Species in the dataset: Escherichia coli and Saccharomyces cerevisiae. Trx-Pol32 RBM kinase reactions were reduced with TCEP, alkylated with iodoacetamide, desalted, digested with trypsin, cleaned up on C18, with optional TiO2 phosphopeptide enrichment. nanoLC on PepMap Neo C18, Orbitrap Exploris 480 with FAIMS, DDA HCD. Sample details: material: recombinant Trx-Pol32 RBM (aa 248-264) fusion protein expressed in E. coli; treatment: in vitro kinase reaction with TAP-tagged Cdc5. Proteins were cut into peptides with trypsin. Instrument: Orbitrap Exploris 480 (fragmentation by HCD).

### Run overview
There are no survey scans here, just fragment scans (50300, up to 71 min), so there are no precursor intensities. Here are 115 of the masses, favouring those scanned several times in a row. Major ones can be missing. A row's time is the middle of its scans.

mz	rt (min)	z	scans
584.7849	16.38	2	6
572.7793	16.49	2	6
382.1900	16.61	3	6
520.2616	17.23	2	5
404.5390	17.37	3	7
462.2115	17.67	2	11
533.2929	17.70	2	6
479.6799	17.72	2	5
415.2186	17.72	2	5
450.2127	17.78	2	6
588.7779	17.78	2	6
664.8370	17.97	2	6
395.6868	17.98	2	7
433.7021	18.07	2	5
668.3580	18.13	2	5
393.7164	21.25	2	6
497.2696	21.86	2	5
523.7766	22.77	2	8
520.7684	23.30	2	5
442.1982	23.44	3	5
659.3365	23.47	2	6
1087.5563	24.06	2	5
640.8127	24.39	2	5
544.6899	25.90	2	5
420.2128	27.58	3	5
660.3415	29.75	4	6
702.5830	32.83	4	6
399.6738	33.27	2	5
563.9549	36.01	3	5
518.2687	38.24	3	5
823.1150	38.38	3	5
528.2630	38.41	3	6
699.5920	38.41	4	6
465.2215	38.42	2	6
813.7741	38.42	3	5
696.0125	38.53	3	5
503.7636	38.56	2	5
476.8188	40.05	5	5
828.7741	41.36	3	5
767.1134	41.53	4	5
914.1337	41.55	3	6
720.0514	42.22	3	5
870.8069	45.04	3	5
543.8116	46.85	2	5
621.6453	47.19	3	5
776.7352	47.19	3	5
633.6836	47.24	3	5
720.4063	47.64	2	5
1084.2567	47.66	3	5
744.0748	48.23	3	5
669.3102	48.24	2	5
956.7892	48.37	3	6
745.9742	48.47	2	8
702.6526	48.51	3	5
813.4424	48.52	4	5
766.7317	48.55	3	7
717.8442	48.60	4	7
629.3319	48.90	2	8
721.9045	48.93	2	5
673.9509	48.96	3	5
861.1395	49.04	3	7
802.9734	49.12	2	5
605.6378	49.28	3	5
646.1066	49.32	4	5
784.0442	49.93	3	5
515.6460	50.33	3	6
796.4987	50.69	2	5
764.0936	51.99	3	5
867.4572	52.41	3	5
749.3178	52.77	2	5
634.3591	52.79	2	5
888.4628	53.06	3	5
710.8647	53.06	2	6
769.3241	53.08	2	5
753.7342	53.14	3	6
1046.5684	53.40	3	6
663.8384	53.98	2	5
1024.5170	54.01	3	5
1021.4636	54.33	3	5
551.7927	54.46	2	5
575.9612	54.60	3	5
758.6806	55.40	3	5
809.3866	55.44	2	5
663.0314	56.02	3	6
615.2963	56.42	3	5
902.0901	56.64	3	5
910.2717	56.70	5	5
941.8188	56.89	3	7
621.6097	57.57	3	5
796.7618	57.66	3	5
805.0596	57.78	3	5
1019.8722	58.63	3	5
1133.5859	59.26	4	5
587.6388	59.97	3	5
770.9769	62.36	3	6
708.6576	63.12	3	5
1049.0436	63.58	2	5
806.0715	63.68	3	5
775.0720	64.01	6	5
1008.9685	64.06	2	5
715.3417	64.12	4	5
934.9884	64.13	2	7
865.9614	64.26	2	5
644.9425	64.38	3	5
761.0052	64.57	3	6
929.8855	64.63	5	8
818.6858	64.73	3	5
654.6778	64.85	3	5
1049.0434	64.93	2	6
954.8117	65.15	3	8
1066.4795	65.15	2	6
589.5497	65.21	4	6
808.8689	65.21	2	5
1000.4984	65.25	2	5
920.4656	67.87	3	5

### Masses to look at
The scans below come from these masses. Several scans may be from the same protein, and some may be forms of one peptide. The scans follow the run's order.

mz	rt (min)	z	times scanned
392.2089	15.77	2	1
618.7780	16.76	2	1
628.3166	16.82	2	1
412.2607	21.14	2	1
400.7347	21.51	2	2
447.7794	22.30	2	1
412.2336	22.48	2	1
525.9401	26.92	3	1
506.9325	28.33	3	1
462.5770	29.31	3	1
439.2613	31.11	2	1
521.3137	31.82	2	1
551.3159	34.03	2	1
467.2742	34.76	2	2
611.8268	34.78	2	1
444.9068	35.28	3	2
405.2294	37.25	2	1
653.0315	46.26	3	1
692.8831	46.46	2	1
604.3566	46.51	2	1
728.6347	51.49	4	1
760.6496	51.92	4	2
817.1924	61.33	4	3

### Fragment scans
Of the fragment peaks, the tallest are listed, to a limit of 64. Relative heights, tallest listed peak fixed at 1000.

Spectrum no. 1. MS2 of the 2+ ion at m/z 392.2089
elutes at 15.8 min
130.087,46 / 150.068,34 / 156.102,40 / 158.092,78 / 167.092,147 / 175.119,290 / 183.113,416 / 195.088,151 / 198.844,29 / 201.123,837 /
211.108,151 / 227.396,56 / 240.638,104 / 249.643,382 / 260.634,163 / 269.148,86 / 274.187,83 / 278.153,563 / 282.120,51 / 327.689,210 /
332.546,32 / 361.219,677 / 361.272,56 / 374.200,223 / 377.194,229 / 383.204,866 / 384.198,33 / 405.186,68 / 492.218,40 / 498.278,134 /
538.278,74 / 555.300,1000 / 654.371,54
Plausible peptides: {"EVGHSVR": 0.99}
Source protein: Bifunctional uridylyltransferase/uridylyl-removing enzyme (glnD, P27249)
Peak annotations: 175.12 [y1], 274.19 [y2], 361.22 [y3], 498.28 [y4], 249.64 [y4++], 555.30 [y5], 278.15 [y5++], 654.37 [y6], 327.69 [y6++], 158.09 [y1-NH3], 240.64 [y4-H2O++], 538.28 [y5-NH3], 269.15 [y5-H2O++], 211.11 [b2-H2O], 405.19 [b4-H2O], 492.22 [b5-H2O], 201.12 [a2], 383.20 [parent-H2O++], 167.09 [int. GH-CO], 195.09 [int. GH], 282.12 [int. GHS]

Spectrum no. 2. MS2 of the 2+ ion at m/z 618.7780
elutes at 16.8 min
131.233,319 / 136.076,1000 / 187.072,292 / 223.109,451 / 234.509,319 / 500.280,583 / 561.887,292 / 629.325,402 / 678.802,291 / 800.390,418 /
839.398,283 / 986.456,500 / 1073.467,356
Plausible peptides: {"YSGEGNEPVER": 0.99}
Source protein: Bifunctional uridylyltransferase/uridylyl-removing enzyme (glnD, P27249)
Peak annotations: 500.28 [y4], 629.33 [y5], 800.39 [y7], 986.46 [y9], 1073.47 [y10], 223.11 [a2], 187.07 [int. GE], 136.08 [Imm-Y]

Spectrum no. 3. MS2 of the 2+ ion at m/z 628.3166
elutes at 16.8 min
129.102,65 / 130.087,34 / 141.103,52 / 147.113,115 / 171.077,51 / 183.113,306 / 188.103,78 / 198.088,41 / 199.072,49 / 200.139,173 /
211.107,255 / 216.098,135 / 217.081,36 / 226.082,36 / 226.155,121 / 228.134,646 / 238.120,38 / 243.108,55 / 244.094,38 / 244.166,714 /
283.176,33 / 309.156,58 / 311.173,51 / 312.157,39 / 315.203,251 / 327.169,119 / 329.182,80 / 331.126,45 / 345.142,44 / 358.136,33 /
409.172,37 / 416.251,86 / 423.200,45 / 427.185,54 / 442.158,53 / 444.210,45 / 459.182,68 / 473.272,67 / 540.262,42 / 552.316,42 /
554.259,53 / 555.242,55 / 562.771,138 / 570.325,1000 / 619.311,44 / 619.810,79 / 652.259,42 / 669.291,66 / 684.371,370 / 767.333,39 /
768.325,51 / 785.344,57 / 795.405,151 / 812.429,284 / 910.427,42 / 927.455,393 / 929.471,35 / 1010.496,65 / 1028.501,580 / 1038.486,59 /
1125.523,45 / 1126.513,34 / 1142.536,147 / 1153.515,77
Plausible peptides: {"LNTDQNPGTAPK": 0.75}
Peak annotations: 147.11 [y1], 244.17 [y2], 315.20 [y3], 416.25 [y4], 473.27 [y5], 570.33 [y6], 684.37 [y7], 812.43 [y8], 927.46 [y9], 1028.50 [y10], 1142.54 [y11], 228.13 [b2], 329.18 [b3], 444.21 [b4], 129.10 [y1-H2O], 130.09 [y1-NH3], 226.16 [y2-H2O], 552.32 [y6-H2O], 795.41 [y8-NH3], 910.43 [y9-NH3], 1010.50 [y10-H2O], 1125.52 [y11-NH3], 562.77 [y11-H2O++], 211.11 [b2-NH3], 311.17 [b3-H2O], 312.16 [b3-NH3], 427.19 [b4-NH3], 554.26 [b5-H2O], 555.24 [b5-NH3], 200.14 [a2], 619.31 [parent-H2O++], 619.81 [parent-NH3++], 188.10 [int. NT-CO], 198.09 [int. NT-H2O], 199.07 [int. TD-H2O], 216.10 [int. NT], 217.08 [int. TD], 243.11 [int. QN], 244.09 [int. DQ], 331.13 [int. NTD], 345.14 [int. TDQ], 358.14 [int. DQN], 459.18 [int. NTDQ]

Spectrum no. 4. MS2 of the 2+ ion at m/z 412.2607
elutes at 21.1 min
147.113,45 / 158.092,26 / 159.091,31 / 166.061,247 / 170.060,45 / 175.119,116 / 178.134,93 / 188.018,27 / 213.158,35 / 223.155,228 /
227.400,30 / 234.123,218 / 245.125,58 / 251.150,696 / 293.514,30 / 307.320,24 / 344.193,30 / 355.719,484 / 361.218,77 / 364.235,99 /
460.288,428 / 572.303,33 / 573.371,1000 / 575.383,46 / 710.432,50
Plausible peptides: {"LHLVVSR": 0.99}
Source protein: Bifunctional uridylyltransferase/uridylyl-removing enzyme (glnD, P27249)
Peak annotations: 175.12 [y1], 361.22 [y3], 460.29 [y4], 573.37 [y5], 710.43 [y6], 355.72 [y6++], 251.15 [b2], 364.24 [b3], 158.09 [y1-NH3], 245.13 [y2-NH3], 344.19 [y3-NH3], 223.16 [a2], 213.16 [int. LV]

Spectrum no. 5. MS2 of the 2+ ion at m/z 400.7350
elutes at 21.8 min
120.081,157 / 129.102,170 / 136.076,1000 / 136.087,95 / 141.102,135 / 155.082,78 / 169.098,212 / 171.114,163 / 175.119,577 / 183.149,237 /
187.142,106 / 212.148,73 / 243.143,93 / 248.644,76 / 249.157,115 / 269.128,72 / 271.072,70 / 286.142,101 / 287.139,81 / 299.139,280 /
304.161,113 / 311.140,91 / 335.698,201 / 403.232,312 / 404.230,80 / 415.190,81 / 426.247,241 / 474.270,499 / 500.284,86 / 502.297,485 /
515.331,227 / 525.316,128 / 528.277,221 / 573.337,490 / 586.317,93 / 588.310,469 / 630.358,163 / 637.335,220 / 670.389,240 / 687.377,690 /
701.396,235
Plausible peptides: {"LGINVER": 0.80}
Source protein: Protein ZDS2 (ZDS2, P54786, Saccharomyces cerevisiae), if the peptide is right
Peak annotations: 175.12 [y1], 304.16 [y2], 403.23 [y3], 630.36 [y5], 687.38 [y6], 171.11 [b2], 287.14 [y2-NH3]

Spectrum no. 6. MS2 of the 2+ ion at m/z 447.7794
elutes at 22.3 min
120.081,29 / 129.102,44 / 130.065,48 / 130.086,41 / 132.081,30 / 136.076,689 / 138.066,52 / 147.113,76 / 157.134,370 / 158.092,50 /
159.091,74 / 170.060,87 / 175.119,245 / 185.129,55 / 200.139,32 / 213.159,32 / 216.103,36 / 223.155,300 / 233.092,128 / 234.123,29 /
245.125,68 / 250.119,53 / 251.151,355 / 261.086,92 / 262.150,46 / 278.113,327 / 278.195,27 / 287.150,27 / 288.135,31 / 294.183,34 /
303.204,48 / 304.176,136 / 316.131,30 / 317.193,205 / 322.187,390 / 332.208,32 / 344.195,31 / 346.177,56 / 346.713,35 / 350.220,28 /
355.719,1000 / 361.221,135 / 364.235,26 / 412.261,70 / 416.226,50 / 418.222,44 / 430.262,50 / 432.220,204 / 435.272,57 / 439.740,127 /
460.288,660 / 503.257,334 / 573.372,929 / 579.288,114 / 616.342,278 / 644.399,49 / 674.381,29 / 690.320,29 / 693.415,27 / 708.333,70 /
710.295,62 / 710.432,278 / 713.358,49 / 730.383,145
Compared with scan 4, this peptide measures about 71.04 Da heavier. Recurring here: that scan's y1, y3, y4, y5, y6 and y6++. Shifted by that mass: that scan's b2 to 322.19 (b3 here), b3 to 435.27 (b4 here).
Plausible peptides: {"ALHLVVSR": 0.99}
Source protein: Bifunctional uridylyltransferase/uridylyl-removing enzyme (glnD, P27249)
Peak annotations: 175.12 [y1], 262.15 [y2], 361.22 [y3], 460.29 [y4], 573.37 [y5], 710.43 [y6], 355.72 [y6++], 412.26 [y7++], 185.13 [b2], 322.19 [b3], 435.27 [b4], 158.09 [y1-NH3], 245.13 [y2-NH3], 344.20 [y3-NH3], 346.71 [y6-H2O++], 304.18 [b3-H2O], 157.13 [a2], 213.16 [int. LV], 223.16 [int. LH-CO], 251.15 [int. LH], 350.22 [int. HLV], 364.24 [int. LHL]

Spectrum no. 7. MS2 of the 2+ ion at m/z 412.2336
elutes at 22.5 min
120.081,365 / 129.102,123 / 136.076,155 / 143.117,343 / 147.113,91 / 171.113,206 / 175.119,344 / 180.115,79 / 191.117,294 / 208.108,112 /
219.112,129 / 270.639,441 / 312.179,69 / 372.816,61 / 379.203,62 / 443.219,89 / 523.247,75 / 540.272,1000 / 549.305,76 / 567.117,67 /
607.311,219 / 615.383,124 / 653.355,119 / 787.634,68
Plausible peptides: {"GLLPMHR": 0.99}
Source protein: Bifunctional uridylyltransferase/uridylyl-removing enzyme (glnD, P27249)
Peak annotations: 175.12 [y1], 312.18 [y2], 443.22 [y3], 540.27 [y4], 270.64 [y4++], 653.36 [y5], 171.11 [b2], 523.25 [y4-NH3], 143.12 [a2]

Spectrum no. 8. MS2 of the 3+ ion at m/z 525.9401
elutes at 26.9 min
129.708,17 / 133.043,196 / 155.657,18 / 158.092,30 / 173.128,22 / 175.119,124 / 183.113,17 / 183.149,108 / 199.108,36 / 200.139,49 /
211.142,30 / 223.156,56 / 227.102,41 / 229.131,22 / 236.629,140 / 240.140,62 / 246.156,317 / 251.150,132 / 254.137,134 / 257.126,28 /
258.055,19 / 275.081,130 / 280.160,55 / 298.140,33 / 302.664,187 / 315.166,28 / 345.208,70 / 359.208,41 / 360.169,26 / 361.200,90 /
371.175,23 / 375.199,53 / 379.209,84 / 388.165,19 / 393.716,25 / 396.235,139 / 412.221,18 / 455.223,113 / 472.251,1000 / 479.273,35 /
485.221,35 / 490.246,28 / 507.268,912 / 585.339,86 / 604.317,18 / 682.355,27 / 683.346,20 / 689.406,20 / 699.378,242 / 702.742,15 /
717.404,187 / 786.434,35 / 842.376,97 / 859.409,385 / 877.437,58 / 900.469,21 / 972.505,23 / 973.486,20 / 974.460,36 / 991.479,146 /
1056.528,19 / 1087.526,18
Plausible peptides: {"HLQQPLC[+57.0215]NIPEAR": 0.99}
Source protein: Bifunctional uridylyltransferase/uridylyl-removing enzyme (glnD, P27249)
Peak annotations: 175.12 [y1], 246.16 [y2], 375.20 [y3], 472.25 [y4], 236.63 [y4++], 585.34 [y5], 699.38 [y6], 859.41 [y7], 251.15 [b2], 379.21 [b3], 507.27 [b4], 254.14 [b4++], 604.32 [b5], 302.66 [b5++], 717.40 [b6], 359.21 [b6++], 877.44 [b7], 991.48 [b8], 158.09 [y1-NH3], 229.13 [y2-NH3], 455.22 [y4-NH3], 682.36 [y6-NH3], 842.38 [y7-NH3], 361.20 [b3-H2O], 490.25 [b4-NH3], 974.46 [b8-NH3], 1087.53 [b9-NH3], 223.16 [a2], 479.27 [a4], 689.41 [a6], 183.15 [int. PL-CO], 199.11 [int. PE-CO], 211.14 [int. PL], 227.10 [int. PE], 257.13 [int. QQ], 275.08 [int. C[+57.0215]N], 298.14 [int. PEA], 371.18 [int. PLC[+57.0215]], 388.17 [int. LC[+57.0215]N], 485.22 [int. PLC[+57.0215]N], 133.04 [Imm-C(cam)]

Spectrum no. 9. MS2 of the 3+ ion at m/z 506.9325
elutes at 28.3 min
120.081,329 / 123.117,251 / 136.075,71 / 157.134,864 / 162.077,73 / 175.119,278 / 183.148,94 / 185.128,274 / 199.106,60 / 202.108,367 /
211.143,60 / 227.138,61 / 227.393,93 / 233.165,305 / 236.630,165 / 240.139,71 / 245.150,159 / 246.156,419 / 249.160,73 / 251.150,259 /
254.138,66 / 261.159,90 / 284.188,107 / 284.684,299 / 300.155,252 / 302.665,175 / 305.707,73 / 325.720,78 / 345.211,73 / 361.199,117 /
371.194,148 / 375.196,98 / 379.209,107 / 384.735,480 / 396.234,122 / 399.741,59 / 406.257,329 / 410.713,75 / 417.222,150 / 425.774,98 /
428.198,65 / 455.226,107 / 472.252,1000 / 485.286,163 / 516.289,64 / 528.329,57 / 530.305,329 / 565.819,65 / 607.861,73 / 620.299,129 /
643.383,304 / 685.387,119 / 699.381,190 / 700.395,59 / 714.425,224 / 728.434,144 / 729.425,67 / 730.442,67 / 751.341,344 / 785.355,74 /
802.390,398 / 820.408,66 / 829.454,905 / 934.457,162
Against scan 8, the neutral mass is about 57.02 Da lighter. The peaks in common include scan 8's b4++, b5++, y1, y2, y3, y4, y4++ and y6. Moved by the same mass: scan 8's b7 to 820.41, b8 to 934.46, y7 to 802.39.
Plausible peptides: {"HLQQPLCNIPEAR": 0.99}
Source protein: Bifunctional uridylyltransferase/uridylyl-removing enzyme (glnD, P27249)
Peak annotations: 175.12 [y1], 246.16 [y2], 375.20 [y3], 472.25 [y4], 236.63 [y4++], 699.38 [y6], 802.39 [y7], 251.15 [b2], 379.21 [b3], 254.14 [b4++], 302.67 [b5++], 820.41 [b7], 410.71 [b7++], 934.46 [b8], 455.23 [y4-NH3], 785.36 [y7-NH3], 361.20 [b3-H2O], 428.20 [int. PLCN]

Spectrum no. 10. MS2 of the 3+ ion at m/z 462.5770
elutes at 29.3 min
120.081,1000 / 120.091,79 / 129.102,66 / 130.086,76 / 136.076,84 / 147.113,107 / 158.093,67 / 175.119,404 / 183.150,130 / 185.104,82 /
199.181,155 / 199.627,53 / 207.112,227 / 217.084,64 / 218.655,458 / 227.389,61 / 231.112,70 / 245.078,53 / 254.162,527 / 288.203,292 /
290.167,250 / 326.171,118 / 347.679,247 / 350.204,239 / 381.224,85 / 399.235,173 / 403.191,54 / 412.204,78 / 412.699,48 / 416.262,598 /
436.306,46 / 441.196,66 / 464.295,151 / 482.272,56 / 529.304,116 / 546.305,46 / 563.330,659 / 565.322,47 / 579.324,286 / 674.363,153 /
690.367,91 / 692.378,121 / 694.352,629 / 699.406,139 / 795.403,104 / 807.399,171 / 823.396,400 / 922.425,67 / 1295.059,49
Plausible peptides: {"PRPIDDEFQLR": 0.99}
Source protein: Bifunctional uridylyltransferase/uridylyl-removing enzyme (glnD, P27249)
Peak annotations: 175.12 [y1], 288.20 [y2], 416.26 [y3], 563.33 [y4], 692.38 [y5], 807.40 [y6], 922.43 [y7], 254.16 [b2], 464.30 [b4], 579.32 [b5], 290.17 [b5++], 694.35 [b6], 347.68 [b6++], 823.40 [b7], 412.20 [b7++], 158.09 [y1-NH3], 399.24 [y3-NH3], 546.31 [y4-NH3], 674.36 [y5-H2O], 403.19 [b7-H2O++], 436.31 [a4], 795.40 [a7], 217.08 [int. DE-CO], 245.08 [int. DE], 326.17 [int. PID], 441.20 [int. PIDD], 482.27 [int. RPID], 120.08 [Imm-F]

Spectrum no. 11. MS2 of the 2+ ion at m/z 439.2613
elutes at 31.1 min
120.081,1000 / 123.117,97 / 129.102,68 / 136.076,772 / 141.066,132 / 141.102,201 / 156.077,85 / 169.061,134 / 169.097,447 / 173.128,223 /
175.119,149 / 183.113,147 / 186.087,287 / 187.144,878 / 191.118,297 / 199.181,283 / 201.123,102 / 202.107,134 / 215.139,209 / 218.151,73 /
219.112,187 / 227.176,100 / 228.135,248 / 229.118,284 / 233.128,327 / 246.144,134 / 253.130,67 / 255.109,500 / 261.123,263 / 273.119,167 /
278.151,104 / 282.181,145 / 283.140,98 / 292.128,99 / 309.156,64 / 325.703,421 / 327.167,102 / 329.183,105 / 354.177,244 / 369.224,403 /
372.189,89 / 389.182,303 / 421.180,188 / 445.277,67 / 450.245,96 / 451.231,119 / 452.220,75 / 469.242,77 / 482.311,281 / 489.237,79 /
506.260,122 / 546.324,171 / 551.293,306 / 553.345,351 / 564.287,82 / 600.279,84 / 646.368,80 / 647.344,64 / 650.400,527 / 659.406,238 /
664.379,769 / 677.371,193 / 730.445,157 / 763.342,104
Plausible peptides: {"FALTNIAK": 0.99}
Source protein: a variant or close relative of Altronate dehydratase (uxaA, P42604)
Peak annotations: 218.15 [y2], 445.28 [y4], 546.32 [y5], 659.41 [y6], 730.45 [y7], 219.11 [b2], 129.10 [y1-H2O], 201.12 [y2-NH3], 191.12 [a2], 120.08 [Imm-F]

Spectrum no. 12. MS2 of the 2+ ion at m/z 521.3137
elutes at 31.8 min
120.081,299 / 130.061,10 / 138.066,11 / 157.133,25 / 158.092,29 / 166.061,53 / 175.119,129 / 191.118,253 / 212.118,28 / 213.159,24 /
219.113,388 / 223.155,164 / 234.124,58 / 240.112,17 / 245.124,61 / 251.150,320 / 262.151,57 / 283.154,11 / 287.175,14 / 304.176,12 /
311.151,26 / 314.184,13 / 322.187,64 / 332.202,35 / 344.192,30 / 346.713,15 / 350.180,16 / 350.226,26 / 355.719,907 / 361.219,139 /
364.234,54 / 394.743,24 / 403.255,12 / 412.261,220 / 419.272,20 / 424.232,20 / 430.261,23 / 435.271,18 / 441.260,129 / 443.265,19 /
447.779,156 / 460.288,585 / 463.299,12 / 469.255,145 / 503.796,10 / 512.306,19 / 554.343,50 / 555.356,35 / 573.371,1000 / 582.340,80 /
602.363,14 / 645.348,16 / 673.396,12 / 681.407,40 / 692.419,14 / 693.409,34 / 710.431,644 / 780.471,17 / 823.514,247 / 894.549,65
Against scan 6, this peptide measures about 147.07 Da heavier. Recurring here: scan 6's y1, y2, y3, y4, y5, y6, y6++ and y7++. Shifted by that mass: that scan's b3 to 469.26 (b4 here), b4 to 582.34 (b5 here).
Plausible peptides: {"FALHLVVSR": 0.99}
Source protein: Bifunctional uridylyltransferase/uridylyl-removing enzyme (glnD, P27249)
Peak annotations: 175.12 [y1], 262.15 [y2], 361.22 [y3], 460.29 [y4], 573.37 [y5], 710.43 [y6], 355.72 [y6++], 823.51 [y7], 412.26 [y7++], 894.55 [y8], 447.78 [y8++], 219.11 [b2], 469.26 [b4], 582.34 [b5], 681.41 [b6], 780.47 [b7], 158.09 [y1-NH3], 245.12 [y2-NH3], 344.19 [y3-NH3], 443.27 [y4-NH3], 555.36 [y5-H2O], 692.42 [y6-H2O], 693.41 [y6-NH3], 346.71 [y6-H2O++], 403.26 [y7-H2O++], 314.18 [b3-H2O], 191.12 [a2], 441.26 [a4], 554.34 [a5], 512.31 [parent-H2O++], 213.16 [int. LV], 223.16 [int. LH-CO], 251.15 [int. LH], 322.19 [int. ALH], 364.23 [int. LHL], 435.27 [int. ALHL], 463.30 [int. LHLV], 120.08 [Imm-F]

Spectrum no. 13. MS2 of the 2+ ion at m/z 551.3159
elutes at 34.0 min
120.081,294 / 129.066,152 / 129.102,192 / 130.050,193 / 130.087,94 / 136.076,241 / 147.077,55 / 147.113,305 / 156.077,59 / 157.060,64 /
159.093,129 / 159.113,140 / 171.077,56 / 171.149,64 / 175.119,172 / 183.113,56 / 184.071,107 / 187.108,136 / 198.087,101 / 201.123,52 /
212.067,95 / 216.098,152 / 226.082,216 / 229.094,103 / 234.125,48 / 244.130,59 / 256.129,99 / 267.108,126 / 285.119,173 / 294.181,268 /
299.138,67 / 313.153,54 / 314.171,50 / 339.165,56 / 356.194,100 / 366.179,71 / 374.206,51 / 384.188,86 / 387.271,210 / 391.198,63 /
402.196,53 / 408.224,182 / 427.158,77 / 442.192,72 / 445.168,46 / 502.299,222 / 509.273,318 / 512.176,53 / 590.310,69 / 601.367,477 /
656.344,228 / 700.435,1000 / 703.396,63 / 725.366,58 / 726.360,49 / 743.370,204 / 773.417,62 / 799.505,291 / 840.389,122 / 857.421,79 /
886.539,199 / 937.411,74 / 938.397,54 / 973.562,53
Plausible peptides: {"AGSSVVVDVLR": 0.99}
Source protein: Altronate dehydratase (uxaA, P42604)
Peak annotations: 175.12 [y1], 387.27 [y3], 502.30 [y4], 601.37 [y5], 700.44 [y6], 799.51 [y7], 886.54 [y8], 973.56 [y9], 129.07 [b2], 216.10 [b3], 402.20 [b5], 198.09 [b3-H2O], 285.12 [b4-H2O], 384.19 [b5-H2O], 374.21 [a5], 314.17 [int. VVD]

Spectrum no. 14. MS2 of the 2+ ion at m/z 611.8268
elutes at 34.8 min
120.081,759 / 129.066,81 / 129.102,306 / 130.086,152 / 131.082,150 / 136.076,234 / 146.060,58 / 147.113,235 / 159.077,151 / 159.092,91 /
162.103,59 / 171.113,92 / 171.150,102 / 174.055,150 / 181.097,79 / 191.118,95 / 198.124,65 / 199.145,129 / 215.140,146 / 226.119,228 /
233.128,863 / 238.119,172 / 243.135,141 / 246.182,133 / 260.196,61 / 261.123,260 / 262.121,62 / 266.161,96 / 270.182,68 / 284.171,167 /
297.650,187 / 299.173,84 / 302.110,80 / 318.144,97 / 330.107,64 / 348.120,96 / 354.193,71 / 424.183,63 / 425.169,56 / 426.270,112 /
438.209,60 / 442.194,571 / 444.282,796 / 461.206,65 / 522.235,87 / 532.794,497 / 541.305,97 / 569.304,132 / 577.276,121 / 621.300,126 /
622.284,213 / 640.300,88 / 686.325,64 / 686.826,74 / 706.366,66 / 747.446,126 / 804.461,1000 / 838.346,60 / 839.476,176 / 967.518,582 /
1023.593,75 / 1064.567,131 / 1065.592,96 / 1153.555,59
Plausible peptides: {"GTPYGGFVPTVK": 0.99}
Source protein: Altronate dehydratase (uxaA, P42604)
Peak annotations: 147.11 [y1], 246.18 [y2], 444.28 [y4], 747.45 [y7], 804.46 [y8], 967.52 [y9], 532.79 [y10++], 159.08 [b2], 129.10 [y1-H2O], 130.09 [y1-NH3], 426.27 [y4-H2O], 238.12 [b3-H2O], 131.08 [a2], 233.13 [int. PY-CO], 261.12 [int. PY], 262.12 [int. GGF], 318.14 [int. PYG], 522.24 [int. PYGGF], 621.30 [int. PYGGFV], 120.08 [Imm-F], 136.08 [Imm-Y]

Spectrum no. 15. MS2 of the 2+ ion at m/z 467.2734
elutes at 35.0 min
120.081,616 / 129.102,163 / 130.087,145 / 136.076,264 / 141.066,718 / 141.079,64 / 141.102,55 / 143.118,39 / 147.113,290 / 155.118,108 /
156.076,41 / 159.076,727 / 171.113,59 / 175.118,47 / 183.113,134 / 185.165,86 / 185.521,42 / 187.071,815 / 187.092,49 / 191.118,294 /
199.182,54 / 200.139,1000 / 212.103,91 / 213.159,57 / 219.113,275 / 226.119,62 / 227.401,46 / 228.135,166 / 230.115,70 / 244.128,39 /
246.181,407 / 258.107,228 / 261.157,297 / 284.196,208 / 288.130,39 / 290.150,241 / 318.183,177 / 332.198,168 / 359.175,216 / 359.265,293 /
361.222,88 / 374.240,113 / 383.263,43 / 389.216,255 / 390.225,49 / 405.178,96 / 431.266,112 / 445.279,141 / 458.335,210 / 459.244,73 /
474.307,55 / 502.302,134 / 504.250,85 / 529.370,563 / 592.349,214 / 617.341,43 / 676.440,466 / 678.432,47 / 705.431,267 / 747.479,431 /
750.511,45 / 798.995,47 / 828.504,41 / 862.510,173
Plausible peptides: {"ADAFAVIVK": 0.99}
Source protein: Triosephosphate isomerase (tpiA, P0A860)
Peak annotations: 147.11 [y1], 246.18 [y2], 359.27 [y3], 458.34 [y4], 529.37 [y5], 676.44 [y6], 747.48 [y7], 374.24 [y7++], 862.51 [y8], 187.07 [b2], 258.11 [b3], 405.18 [b4], 129.10 [y1-H2O], 130.09 [y1-NH3], 159.08 [a2], 230.12 [a3], 143.12 [int. AV-CO], 171.11 [int. AV], 185.17 [int. VI-CO], 191.12 [int. AF-CO], 213.16 [int. VI], 219.11 [int. AF], 284.20 [int. AVI], 290.15 [int. AFA], 318.18 [int. FAV], 383.26 [int. AVIV], 389.22 [int. AFAV], 431.27 [int. FAVI], 120.08 [Imm-F]

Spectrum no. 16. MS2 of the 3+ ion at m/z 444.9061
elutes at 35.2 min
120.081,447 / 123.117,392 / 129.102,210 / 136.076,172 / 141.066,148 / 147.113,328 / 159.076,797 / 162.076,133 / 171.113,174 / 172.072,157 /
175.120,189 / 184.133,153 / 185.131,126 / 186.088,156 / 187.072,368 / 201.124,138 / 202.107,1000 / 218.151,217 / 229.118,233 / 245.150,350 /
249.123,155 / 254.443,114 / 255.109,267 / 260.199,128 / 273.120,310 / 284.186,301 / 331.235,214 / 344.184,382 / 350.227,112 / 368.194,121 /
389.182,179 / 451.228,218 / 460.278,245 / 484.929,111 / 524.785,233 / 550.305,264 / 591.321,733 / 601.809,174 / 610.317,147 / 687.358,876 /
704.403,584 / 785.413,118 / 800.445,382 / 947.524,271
Plausible peptides: {"IGNTFIHVFER": 0.99}
Source protein: GMP synthase [glutamine-hydrolyzing] (GUA1, P38625, Saccharomyces cerevisiae)
Peak annotations: 175.12 [y1], 451.23 [y3], 550.31 [y4], 687.36 [y5], 344.18 [y5++], 800.45 [y6], 524.79 [y8++], 610.32 [y10++], 171.11 [b2], 601.81 [y10-NH3++], 368.19 [b4-H2O], 255.11 [int. GNT-H2O], 273.12 [int. GNT], 120.08 [Imm-F]

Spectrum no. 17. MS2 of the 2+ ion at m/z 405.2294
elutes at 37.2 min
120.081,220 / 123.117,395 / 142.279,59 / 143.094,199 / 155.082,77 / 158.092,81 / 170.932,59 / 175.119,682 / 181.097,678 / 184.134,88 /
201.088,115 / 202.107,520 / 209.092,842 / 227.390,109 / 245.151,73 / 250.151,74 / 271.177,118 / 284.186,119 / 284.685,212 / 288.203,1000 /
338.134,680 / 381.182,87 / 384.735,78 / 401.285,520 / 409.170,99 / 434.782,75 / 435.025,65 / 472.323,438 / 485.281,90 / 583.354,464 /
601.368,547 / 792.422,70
Plausible peptides: {"[-17.0265]-QPEAILR": 0.99}
Source protein: Bifunctional uridylyltransferase/uridylyl-removing enzyme (glnD, P27249)
Peak annotations: 175.12 [y1], 288.20 [y2], 401.29 [y3], 472.32 [y4], 601.37 [y5], 209.09 [b2], 338.13 [b3], 409.17 [b4], 158.09 [y1-NH3], 271.18 [y2-NH3], 583.35 [y5-H2O], 181.10 [a2], 201.09 [int. EA]

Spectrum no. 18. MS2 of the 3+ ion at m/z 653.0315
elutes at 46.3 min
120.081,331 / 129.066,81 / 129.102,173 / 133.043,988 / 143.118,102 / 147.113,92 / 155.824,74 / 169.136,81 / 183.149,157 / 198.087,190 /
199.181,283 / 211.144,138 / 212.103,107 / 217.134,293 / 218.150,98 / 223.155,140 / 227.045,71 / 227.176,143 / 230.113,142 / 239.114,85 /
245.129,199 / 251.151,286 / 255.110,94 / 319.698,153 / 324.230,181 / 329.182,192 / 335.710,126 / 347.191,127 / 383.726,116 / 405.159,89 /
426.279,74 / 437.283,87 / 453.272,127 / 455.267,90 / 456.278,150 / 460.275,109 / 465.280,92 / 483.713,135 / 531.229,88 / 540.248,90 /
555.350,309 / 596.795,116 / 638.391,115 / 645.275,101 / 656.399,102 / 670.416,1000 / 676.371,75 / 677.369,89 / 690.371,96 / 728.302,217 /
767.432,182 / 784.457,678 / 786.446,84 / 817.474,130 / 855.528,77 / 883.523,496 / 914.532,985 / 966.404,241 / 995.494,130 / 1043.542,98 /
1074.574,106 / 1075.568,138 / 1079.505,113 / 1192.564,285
Plausible peptides: {"KLDVVTQVC[+57.0215]PFPLIEAK": 0.99}
Source protein: Putative sulfur carrier protein TsuB (tsuB, P33014)
Peak annotations: 147.11 [y1], 218.15 [y2], 347.19 [y3], 460.28 [y4], 670.42 [y6], 335.71 [y6++], 817.47 [y7], 914.53 [y8], 1074.57 [y9], 456.28 [b4], 555.35 [b5], 656.40 [b6], 784.46 [b7], 883.52 [b8], 1043.54 [b9], 129.10 [y1-H2O], 329.18 [y3-H2O], 638.39 [b6-H2O], 319.70 [b6-H2O++], 767.43 [b7-NH3], 383.73 [b7-H2O++], 855.53 [a8], 183.15 [int. PL-CO], 199.18 [int. LI-CO], 211.14 [int. PL], 212.10 [int. TQ-H2O], 217.13 [int. PF-CO], 227.18 [int. LI], 230.11 [int. TQ], 245.13 [int. PF], 324.23 [int. PLI], 405.16 [int. C[+57.0215]PF], 453.27 [int. PLIE], 455.27 [int. PFPL], 120.08 [Imm-F], 133.04 [Imm-C(cam)]

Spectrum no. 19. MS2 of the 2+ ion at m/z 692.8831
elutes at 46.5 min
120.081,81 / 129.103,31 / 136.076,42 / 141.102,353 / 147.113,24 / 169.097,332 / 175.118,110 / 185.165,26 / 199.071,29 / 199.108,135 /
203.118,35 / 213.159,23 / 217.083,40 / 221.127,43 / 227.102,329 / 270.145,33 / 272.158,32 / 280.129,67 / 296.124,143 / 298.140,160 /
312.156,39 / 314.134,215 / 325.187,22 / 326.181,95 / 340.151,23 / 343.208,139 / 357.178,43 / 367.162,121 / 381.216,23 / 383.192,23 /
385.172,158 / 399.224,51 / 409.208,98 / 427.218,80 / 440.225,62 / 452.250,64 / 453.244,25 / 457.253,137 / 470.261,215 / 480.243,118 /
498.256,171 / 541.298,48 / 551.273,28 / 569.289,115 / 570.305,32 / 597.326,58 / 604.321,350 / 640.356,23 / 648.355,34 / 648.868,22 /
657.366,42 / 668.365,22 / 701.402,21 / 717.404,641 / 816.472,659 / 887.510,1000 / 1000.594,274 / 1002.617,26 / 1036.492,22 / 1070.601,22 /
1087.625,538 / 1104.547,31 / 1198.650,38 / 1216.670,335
Plausible peptides: {"APESLAVLFNPAR": 0.99}
Source protein: Uncharacterized protein YncE (yncE, Q8X9X2)
Peak annotations: 175.12 [y1], 343.21 [y3], 457.25 [y4], 604.32 [y5], 717.40 [y6], 816.47 [y7], 887.51 [y8], 1000.59 [y9], 1087.63 [y10], 1216.67 [y11], 657.37 [y12++], 169.10 [b2], 298.14 [b3], 385.17 [b4], 498.26 [b5], 569.29 [b6], 668.37 [b7], 326.18 [y3-NH3], 440.23 [y4-NH3], 1070.60 [y10-NH3], 1198.65 [y11-H2O], 648.36 [y12-H2O++], 280.13 [b3-H2O], 367.16 [b4-H2O], 480.24 [b5-H2O], 141.10 [a2], 270.15 [a3], 357.18 [a4], 470.26 [a5], 541.30 [a6], 185.17 [int. VL-CO], 199.07 [int. ES-H2O], 199.11 [int. PE-CO], 213.16 [int. VL], 217.08 [int. ES], 227.10 [int. PE], 272.16 [int. SLA], 296.12 [int. PES-H2O], 314.13 [int. PES], 427.22 [int. PESL], 597.33 [int. PESLAV], 120.08 [Imm-F]

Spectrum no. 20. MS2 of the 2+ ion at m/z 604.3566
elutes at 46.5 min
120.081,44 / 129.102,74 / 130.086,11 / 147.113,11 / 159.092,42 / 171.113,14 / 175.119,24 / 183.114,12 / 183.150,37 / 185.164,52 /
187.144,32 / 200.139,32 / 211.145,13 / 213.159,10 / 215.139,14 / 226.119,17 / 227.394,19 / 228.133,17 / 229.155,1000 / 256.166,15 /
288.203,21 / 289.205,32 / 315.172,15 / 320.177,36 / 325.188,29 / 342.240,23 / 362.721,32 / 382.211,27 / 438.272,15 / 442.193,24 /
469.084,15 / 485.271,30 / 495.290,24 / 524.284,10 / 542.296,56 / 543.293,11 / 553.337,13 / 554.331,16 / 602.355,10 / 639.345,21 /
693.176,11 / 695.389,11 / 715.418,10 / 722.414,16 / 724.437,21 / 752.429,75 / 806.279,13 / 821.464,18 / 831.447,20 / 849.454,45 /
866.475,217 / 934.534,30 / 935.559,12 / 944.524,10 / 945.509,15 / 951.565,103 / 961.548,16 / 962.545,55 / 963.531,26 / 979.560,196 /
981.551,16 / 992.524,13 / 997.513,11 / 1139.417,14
Plausible peptides: {"KEGGLGPINIPL": 0.99}
Source protein: Peroxiredoxin TSA1 (TSA1, P34760, Saccharomyces cerevisiae)
Peak annotations: 229.16 [y2], 342.24 [y3], 485.27 [b5], 542.30 [b6], 639.35 [b7], 320.18 [b7++], 752.43 [b8], 866.48 [b9], 979.56 [b10], 211.15 [y2-H2O], 438.27 [y4-H2O], 524.28 [b6-H2O], 849.45 [b9-NH3], 961.55 [b10-H2O], 724.44 [a8], 951.57 [a10], 171.11 [int. GL], 200.14 [int. IN-CO], 228.13 [int. IN], 325.19 [int. PIN], 382.21 [int. GPIN]

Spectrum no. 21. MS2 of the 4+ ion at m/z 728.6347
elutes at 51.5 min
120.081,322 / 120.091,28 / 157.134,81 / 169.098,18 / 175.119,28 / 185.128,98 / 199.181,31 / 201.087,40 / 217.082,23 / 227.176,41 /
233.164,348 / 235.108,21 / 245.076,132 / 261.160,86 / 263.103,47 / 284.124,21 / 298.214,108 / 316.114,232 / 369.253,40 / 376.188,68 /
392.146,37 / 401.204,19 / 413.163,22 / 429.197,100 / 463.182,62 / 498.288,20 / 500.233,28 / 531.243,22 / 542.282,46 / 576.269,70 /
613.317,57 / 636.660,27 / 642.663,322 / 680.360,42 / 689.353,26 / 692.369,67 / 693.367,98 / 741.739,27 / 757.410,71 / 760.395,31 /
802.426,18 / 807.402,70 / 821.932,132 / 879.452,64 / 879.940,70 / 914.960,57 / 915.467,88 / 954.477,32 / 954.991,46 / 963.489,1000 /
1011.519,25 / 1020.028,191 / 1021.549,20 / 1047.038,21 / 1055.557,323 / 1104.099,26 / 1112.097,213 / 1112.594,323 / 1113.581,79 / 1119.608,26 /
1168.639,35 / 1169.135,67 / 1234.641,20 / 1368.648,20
Compared with scan 10, this peptide measures about 1525.80 Da heavier. Recurring here: that scan's y1, y5 and y6.
Plausible peptides: {"LFDEAILALPADEKPRPIDDEFQLR": 0.99}
Source protein: Bifunctional uridylyltransferase/uridylyl-removing enzyme (glnD, P27249)
Peak annotations: 175.12 [y1], 692.37 [y5], 807.40 [y6], 693.37 [y11++], 757.41 [y12++], 821.93 [y13++], 879.45 [y14++], 914.96 [y15++], 963.49 [y16++], 642.66 [y16+++], 1020.03 [y17++], 680.36 [y17+++], 1055.56 [y18++], 1112.10 [y19++], 741.74 [y19+++], 1168.64 [y20++], 261.16 [b2], 376.19 [b3], 576.27 [b5], 689.35 [b6], 802.43 [b7], 954.48 [y16-H2O++], 954.99 [y16-NH3++], 1011.52 [y17-NH3++], 1047.04 [y18-NH3++], 233.16 [a2], 157.13 [int. AI-CO], 169.10 [int. PA], 185.13 [int. AI], 199.18 [int. IL-CO], 201.09 [int. EA], 217.08 [int. DE-CO], 227.18 [int. IL], 235.11 [int. FD-CO], 245.08 [int. DE], 263.10 [int. FD], 284.12 [int. PAD], 298.21 [int. AIL], 316.11 [int. DEA], 369.25 [int. AILA], 392.15 [int. FDE], 429.20 [int. DEAI], 463.18 [int. FDEA], 120.08 [Imm-F], 915.47 [y15++ 13C], 1112.59 [y19++ 13C], 1169.14 [y20++ 13C]

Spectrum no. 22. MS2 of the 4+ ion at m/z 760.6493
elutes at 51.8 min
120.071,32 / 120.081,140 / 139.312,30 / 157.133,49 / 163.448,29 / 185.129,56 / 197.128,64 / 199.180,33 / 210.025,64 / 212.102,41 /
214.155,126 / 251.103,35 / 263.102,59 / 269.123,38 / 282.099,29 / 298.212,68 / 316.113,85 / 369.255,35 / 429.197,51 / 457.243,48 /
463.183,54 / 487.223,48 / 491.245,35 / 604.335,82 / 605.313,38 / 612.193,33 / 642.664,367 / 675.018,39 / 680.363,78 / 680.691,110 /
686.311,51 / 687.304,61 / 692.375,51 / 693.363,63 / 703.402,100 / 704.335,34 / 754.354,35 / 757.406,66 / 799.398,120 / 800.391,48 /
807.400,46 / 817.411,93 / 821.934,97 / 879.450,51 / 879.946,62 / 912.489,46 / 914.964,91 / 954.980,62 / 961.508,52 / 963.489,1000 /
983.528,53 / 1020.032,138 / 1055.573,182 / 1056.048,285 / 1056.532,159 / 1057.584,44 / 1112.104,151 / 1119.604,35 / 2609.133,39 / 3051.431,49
Compared with scan 21, this peptide measures about 128.06 Da heavier. The peaks in common include that scan's y13++, y14++, y15++, y16++, y16+++, y17++, y17+++ and y19++. Moved by the same mass: scan 21's b5 to 704.34 (b6 here), b6 to 817.41 (b7 here).
Plausible peptides: {"QLFDEAILALPADEKPRPIDDEFQLR": 0.90}
Source protein: Bifunctional uridylyltransferase/uridylyl-removing enzyme (glnD, P27249)
Peak annotations: 692.38 [y5], 807.40 [y6], 693.36 [y11++], 757.41 [y12++], 821.93 [y13++], 879.45 [y14++], 914.96 [y15++], 963.49 [y16++], 642.66 [y16+++], 1020.03 [y17++], 680.36 [y17+++], 1112.10 [y19++], 704.34 [b6], 817.41 [b7], 954.98 [y16-NH3++], 487.22 [b4-NH3], 686.31 [b6-H2O], 687.30 [b6-NH3], 799.40 [b7-H2O], 800.39 [b7-NH3], 912.49 [b8-H2O], 983.53 [b9-H2O], 214.16 [a2], 157.13 [int. AI-CO], 185.13 [int. AI], 263.10 [int. FD], 298.21 [int. AIL], 316.11 [int. DEA], 429.20 [int. DEAI], 463.18 [int. FDEA], 120.08 [Imm-F], 879.95 [y14++ 13C]

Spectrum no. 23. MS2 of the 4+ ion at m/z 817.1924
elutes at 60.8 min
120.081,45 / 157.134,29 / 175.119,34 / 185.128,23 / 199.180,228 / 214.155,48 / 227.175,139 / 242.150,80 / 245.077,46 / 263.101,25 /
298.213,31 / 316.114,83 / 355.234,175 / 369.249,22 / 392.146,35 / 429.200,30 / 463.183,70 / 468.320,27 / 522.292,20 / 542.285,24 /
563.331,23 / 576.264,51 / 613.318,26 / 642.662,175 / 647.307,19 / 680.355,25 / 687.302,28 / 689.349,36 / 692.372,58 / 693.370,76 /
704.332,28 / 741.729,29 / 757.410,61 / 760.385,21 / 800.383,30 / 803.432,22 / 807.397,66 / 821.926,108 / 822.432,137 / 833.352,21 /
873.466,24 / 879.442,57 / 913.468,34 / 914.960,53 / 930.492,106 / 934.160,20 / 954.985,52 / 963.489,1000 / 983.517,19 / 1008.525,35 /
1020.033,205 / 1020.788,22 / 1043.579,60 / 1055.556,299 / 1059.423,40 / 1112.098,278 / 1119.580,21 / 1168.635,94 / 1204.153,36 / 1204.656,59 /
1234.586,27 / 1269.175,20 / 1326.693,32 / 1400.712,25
Against scan 22, the neutral mass is about 226.17 Da heavier. The peaks in common include that scan's y13++, y14++, y15++, y16++, y16+++, y17++, y17+++ and y19++. Shifted by that mass: scan 22's b6 to 930.49 (b8 here), b7 to 1043.58 (b9 here).
Plausible peptides: {"LLQLFDEAILALPADEKPRPIDDEFQLR": 0.99}
Source protein: Bifunctional uridylyltransferase/uridylyl-removing enzyme (glnD, P27249)
Peak annotations: 175.12 [y1], 563.33 [y4], 692.37 [y5], 807.40 [y6], 693.37 [y11++], 757.41 [y12++], 821.93 [y13++], 879.44 [y14++], 914.96 [y15++], 963.49 [y16++], 642.66 [y16+++], 1020.03 [y17++], 680.36 [y17+++], 1055.56 [y18++], 1112.10 [y19++], 741.73 [y19+++], 1168.64 [y20++], 1204.15 [y21++], 227.18 [b2], 355.23 [b3], 468.32 [b4], 930.49 [b8], 1043.58 [b9], 954.99 [y16-NH3++], 913.47 [b8-NH3], 199.18 [a2], 157.13 [int. AI-CO], 185.13 [int. AI], 214.16 [int. LQ-CO], 242.15 [int. LQ], 245.08 [int. DE], 263.10 [int. FD], 298.21 [int. AIL], 316.11 [int. DEA], 369.25 [int. AILA], 392.15 [int. FDE], 429.20 [int. DEAI], 463.18 [int. FDEA], 120.08 [Imm-F], 822.43 [y13++ 13C], 1204.66 [y21++ 13C]

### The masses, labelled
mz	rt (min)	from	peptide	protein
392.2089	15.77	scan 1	EVGHSVR	glnD
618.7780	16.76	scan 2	YSGEGNEPVER	glnD
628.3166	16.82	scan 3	LNTDQNPGTAPK (uncertain)	-
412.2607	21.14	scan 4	LHLVVSR	glnD
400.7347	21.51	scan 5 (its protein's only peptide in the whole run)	LGINVER (uncertain)	ZDS2, if the peptide is right (rests on one peptide)
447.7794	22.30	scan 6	ALHLVVSR	glnD
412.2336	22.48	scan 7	GLLPMHR	glnD
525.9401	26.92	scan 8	HLQQPLC[+57.0215]NIPEAR	glnD
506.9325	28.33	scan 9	HLQQPLCNIPEAR	glnD
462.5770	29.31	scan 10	PRPIDDEFQLR	glnD
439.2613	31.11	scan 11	FALTNIAK	a variant or close relative of uxaA
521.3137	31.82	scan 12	FALHLVVSR	glnD
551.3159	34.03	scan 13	AGSSVVVDVLR	uxaA
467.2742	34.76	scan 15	ADAFAVIVK	tpiA
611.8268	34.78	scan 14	GTPYGGFVPTVK	uxaA
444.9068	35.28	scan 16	IGNTFIHVFER	GUA1
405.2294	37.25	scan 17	[-17.0265]-QPEAILR	glnD
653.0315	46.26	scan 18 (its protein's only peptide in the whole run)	KLDVVTQVC[+57.0215]PFPLIEAK	tsuB (rests on one peptide)
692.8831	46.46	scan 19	APESLAVLFNPAR	yncE
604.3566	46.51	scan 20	KEGGLGPINIPL	TSA1
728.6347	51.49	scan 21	LFDEAILALPADEKPRPIDDEFQLR	glnD
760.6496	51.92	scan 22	QLFDEAILALPADEKPRPIDDEFQLR	glnD
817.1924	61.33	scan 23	LLQLFDEAILALPADEKPRPIDDEFQLR	glnD

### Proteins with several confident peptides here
- Scans 1, 2, 4, 6, 7, 8, 9, 10, 12, 17, 21, 22 and 23: 12 peptides of Bifunctional uridylyltransferase/uridylyl-removing enzyme (glnD, P27249). These scans cover residues 137-143, 274-282, 301-311, 330-357, 372-378, 406-418 and 434-440 of its 890 residues.
- Scans 11, 13 and 14: 3 peptides of Altronate dehydratase (uxaA, P42604) or of its close relatives.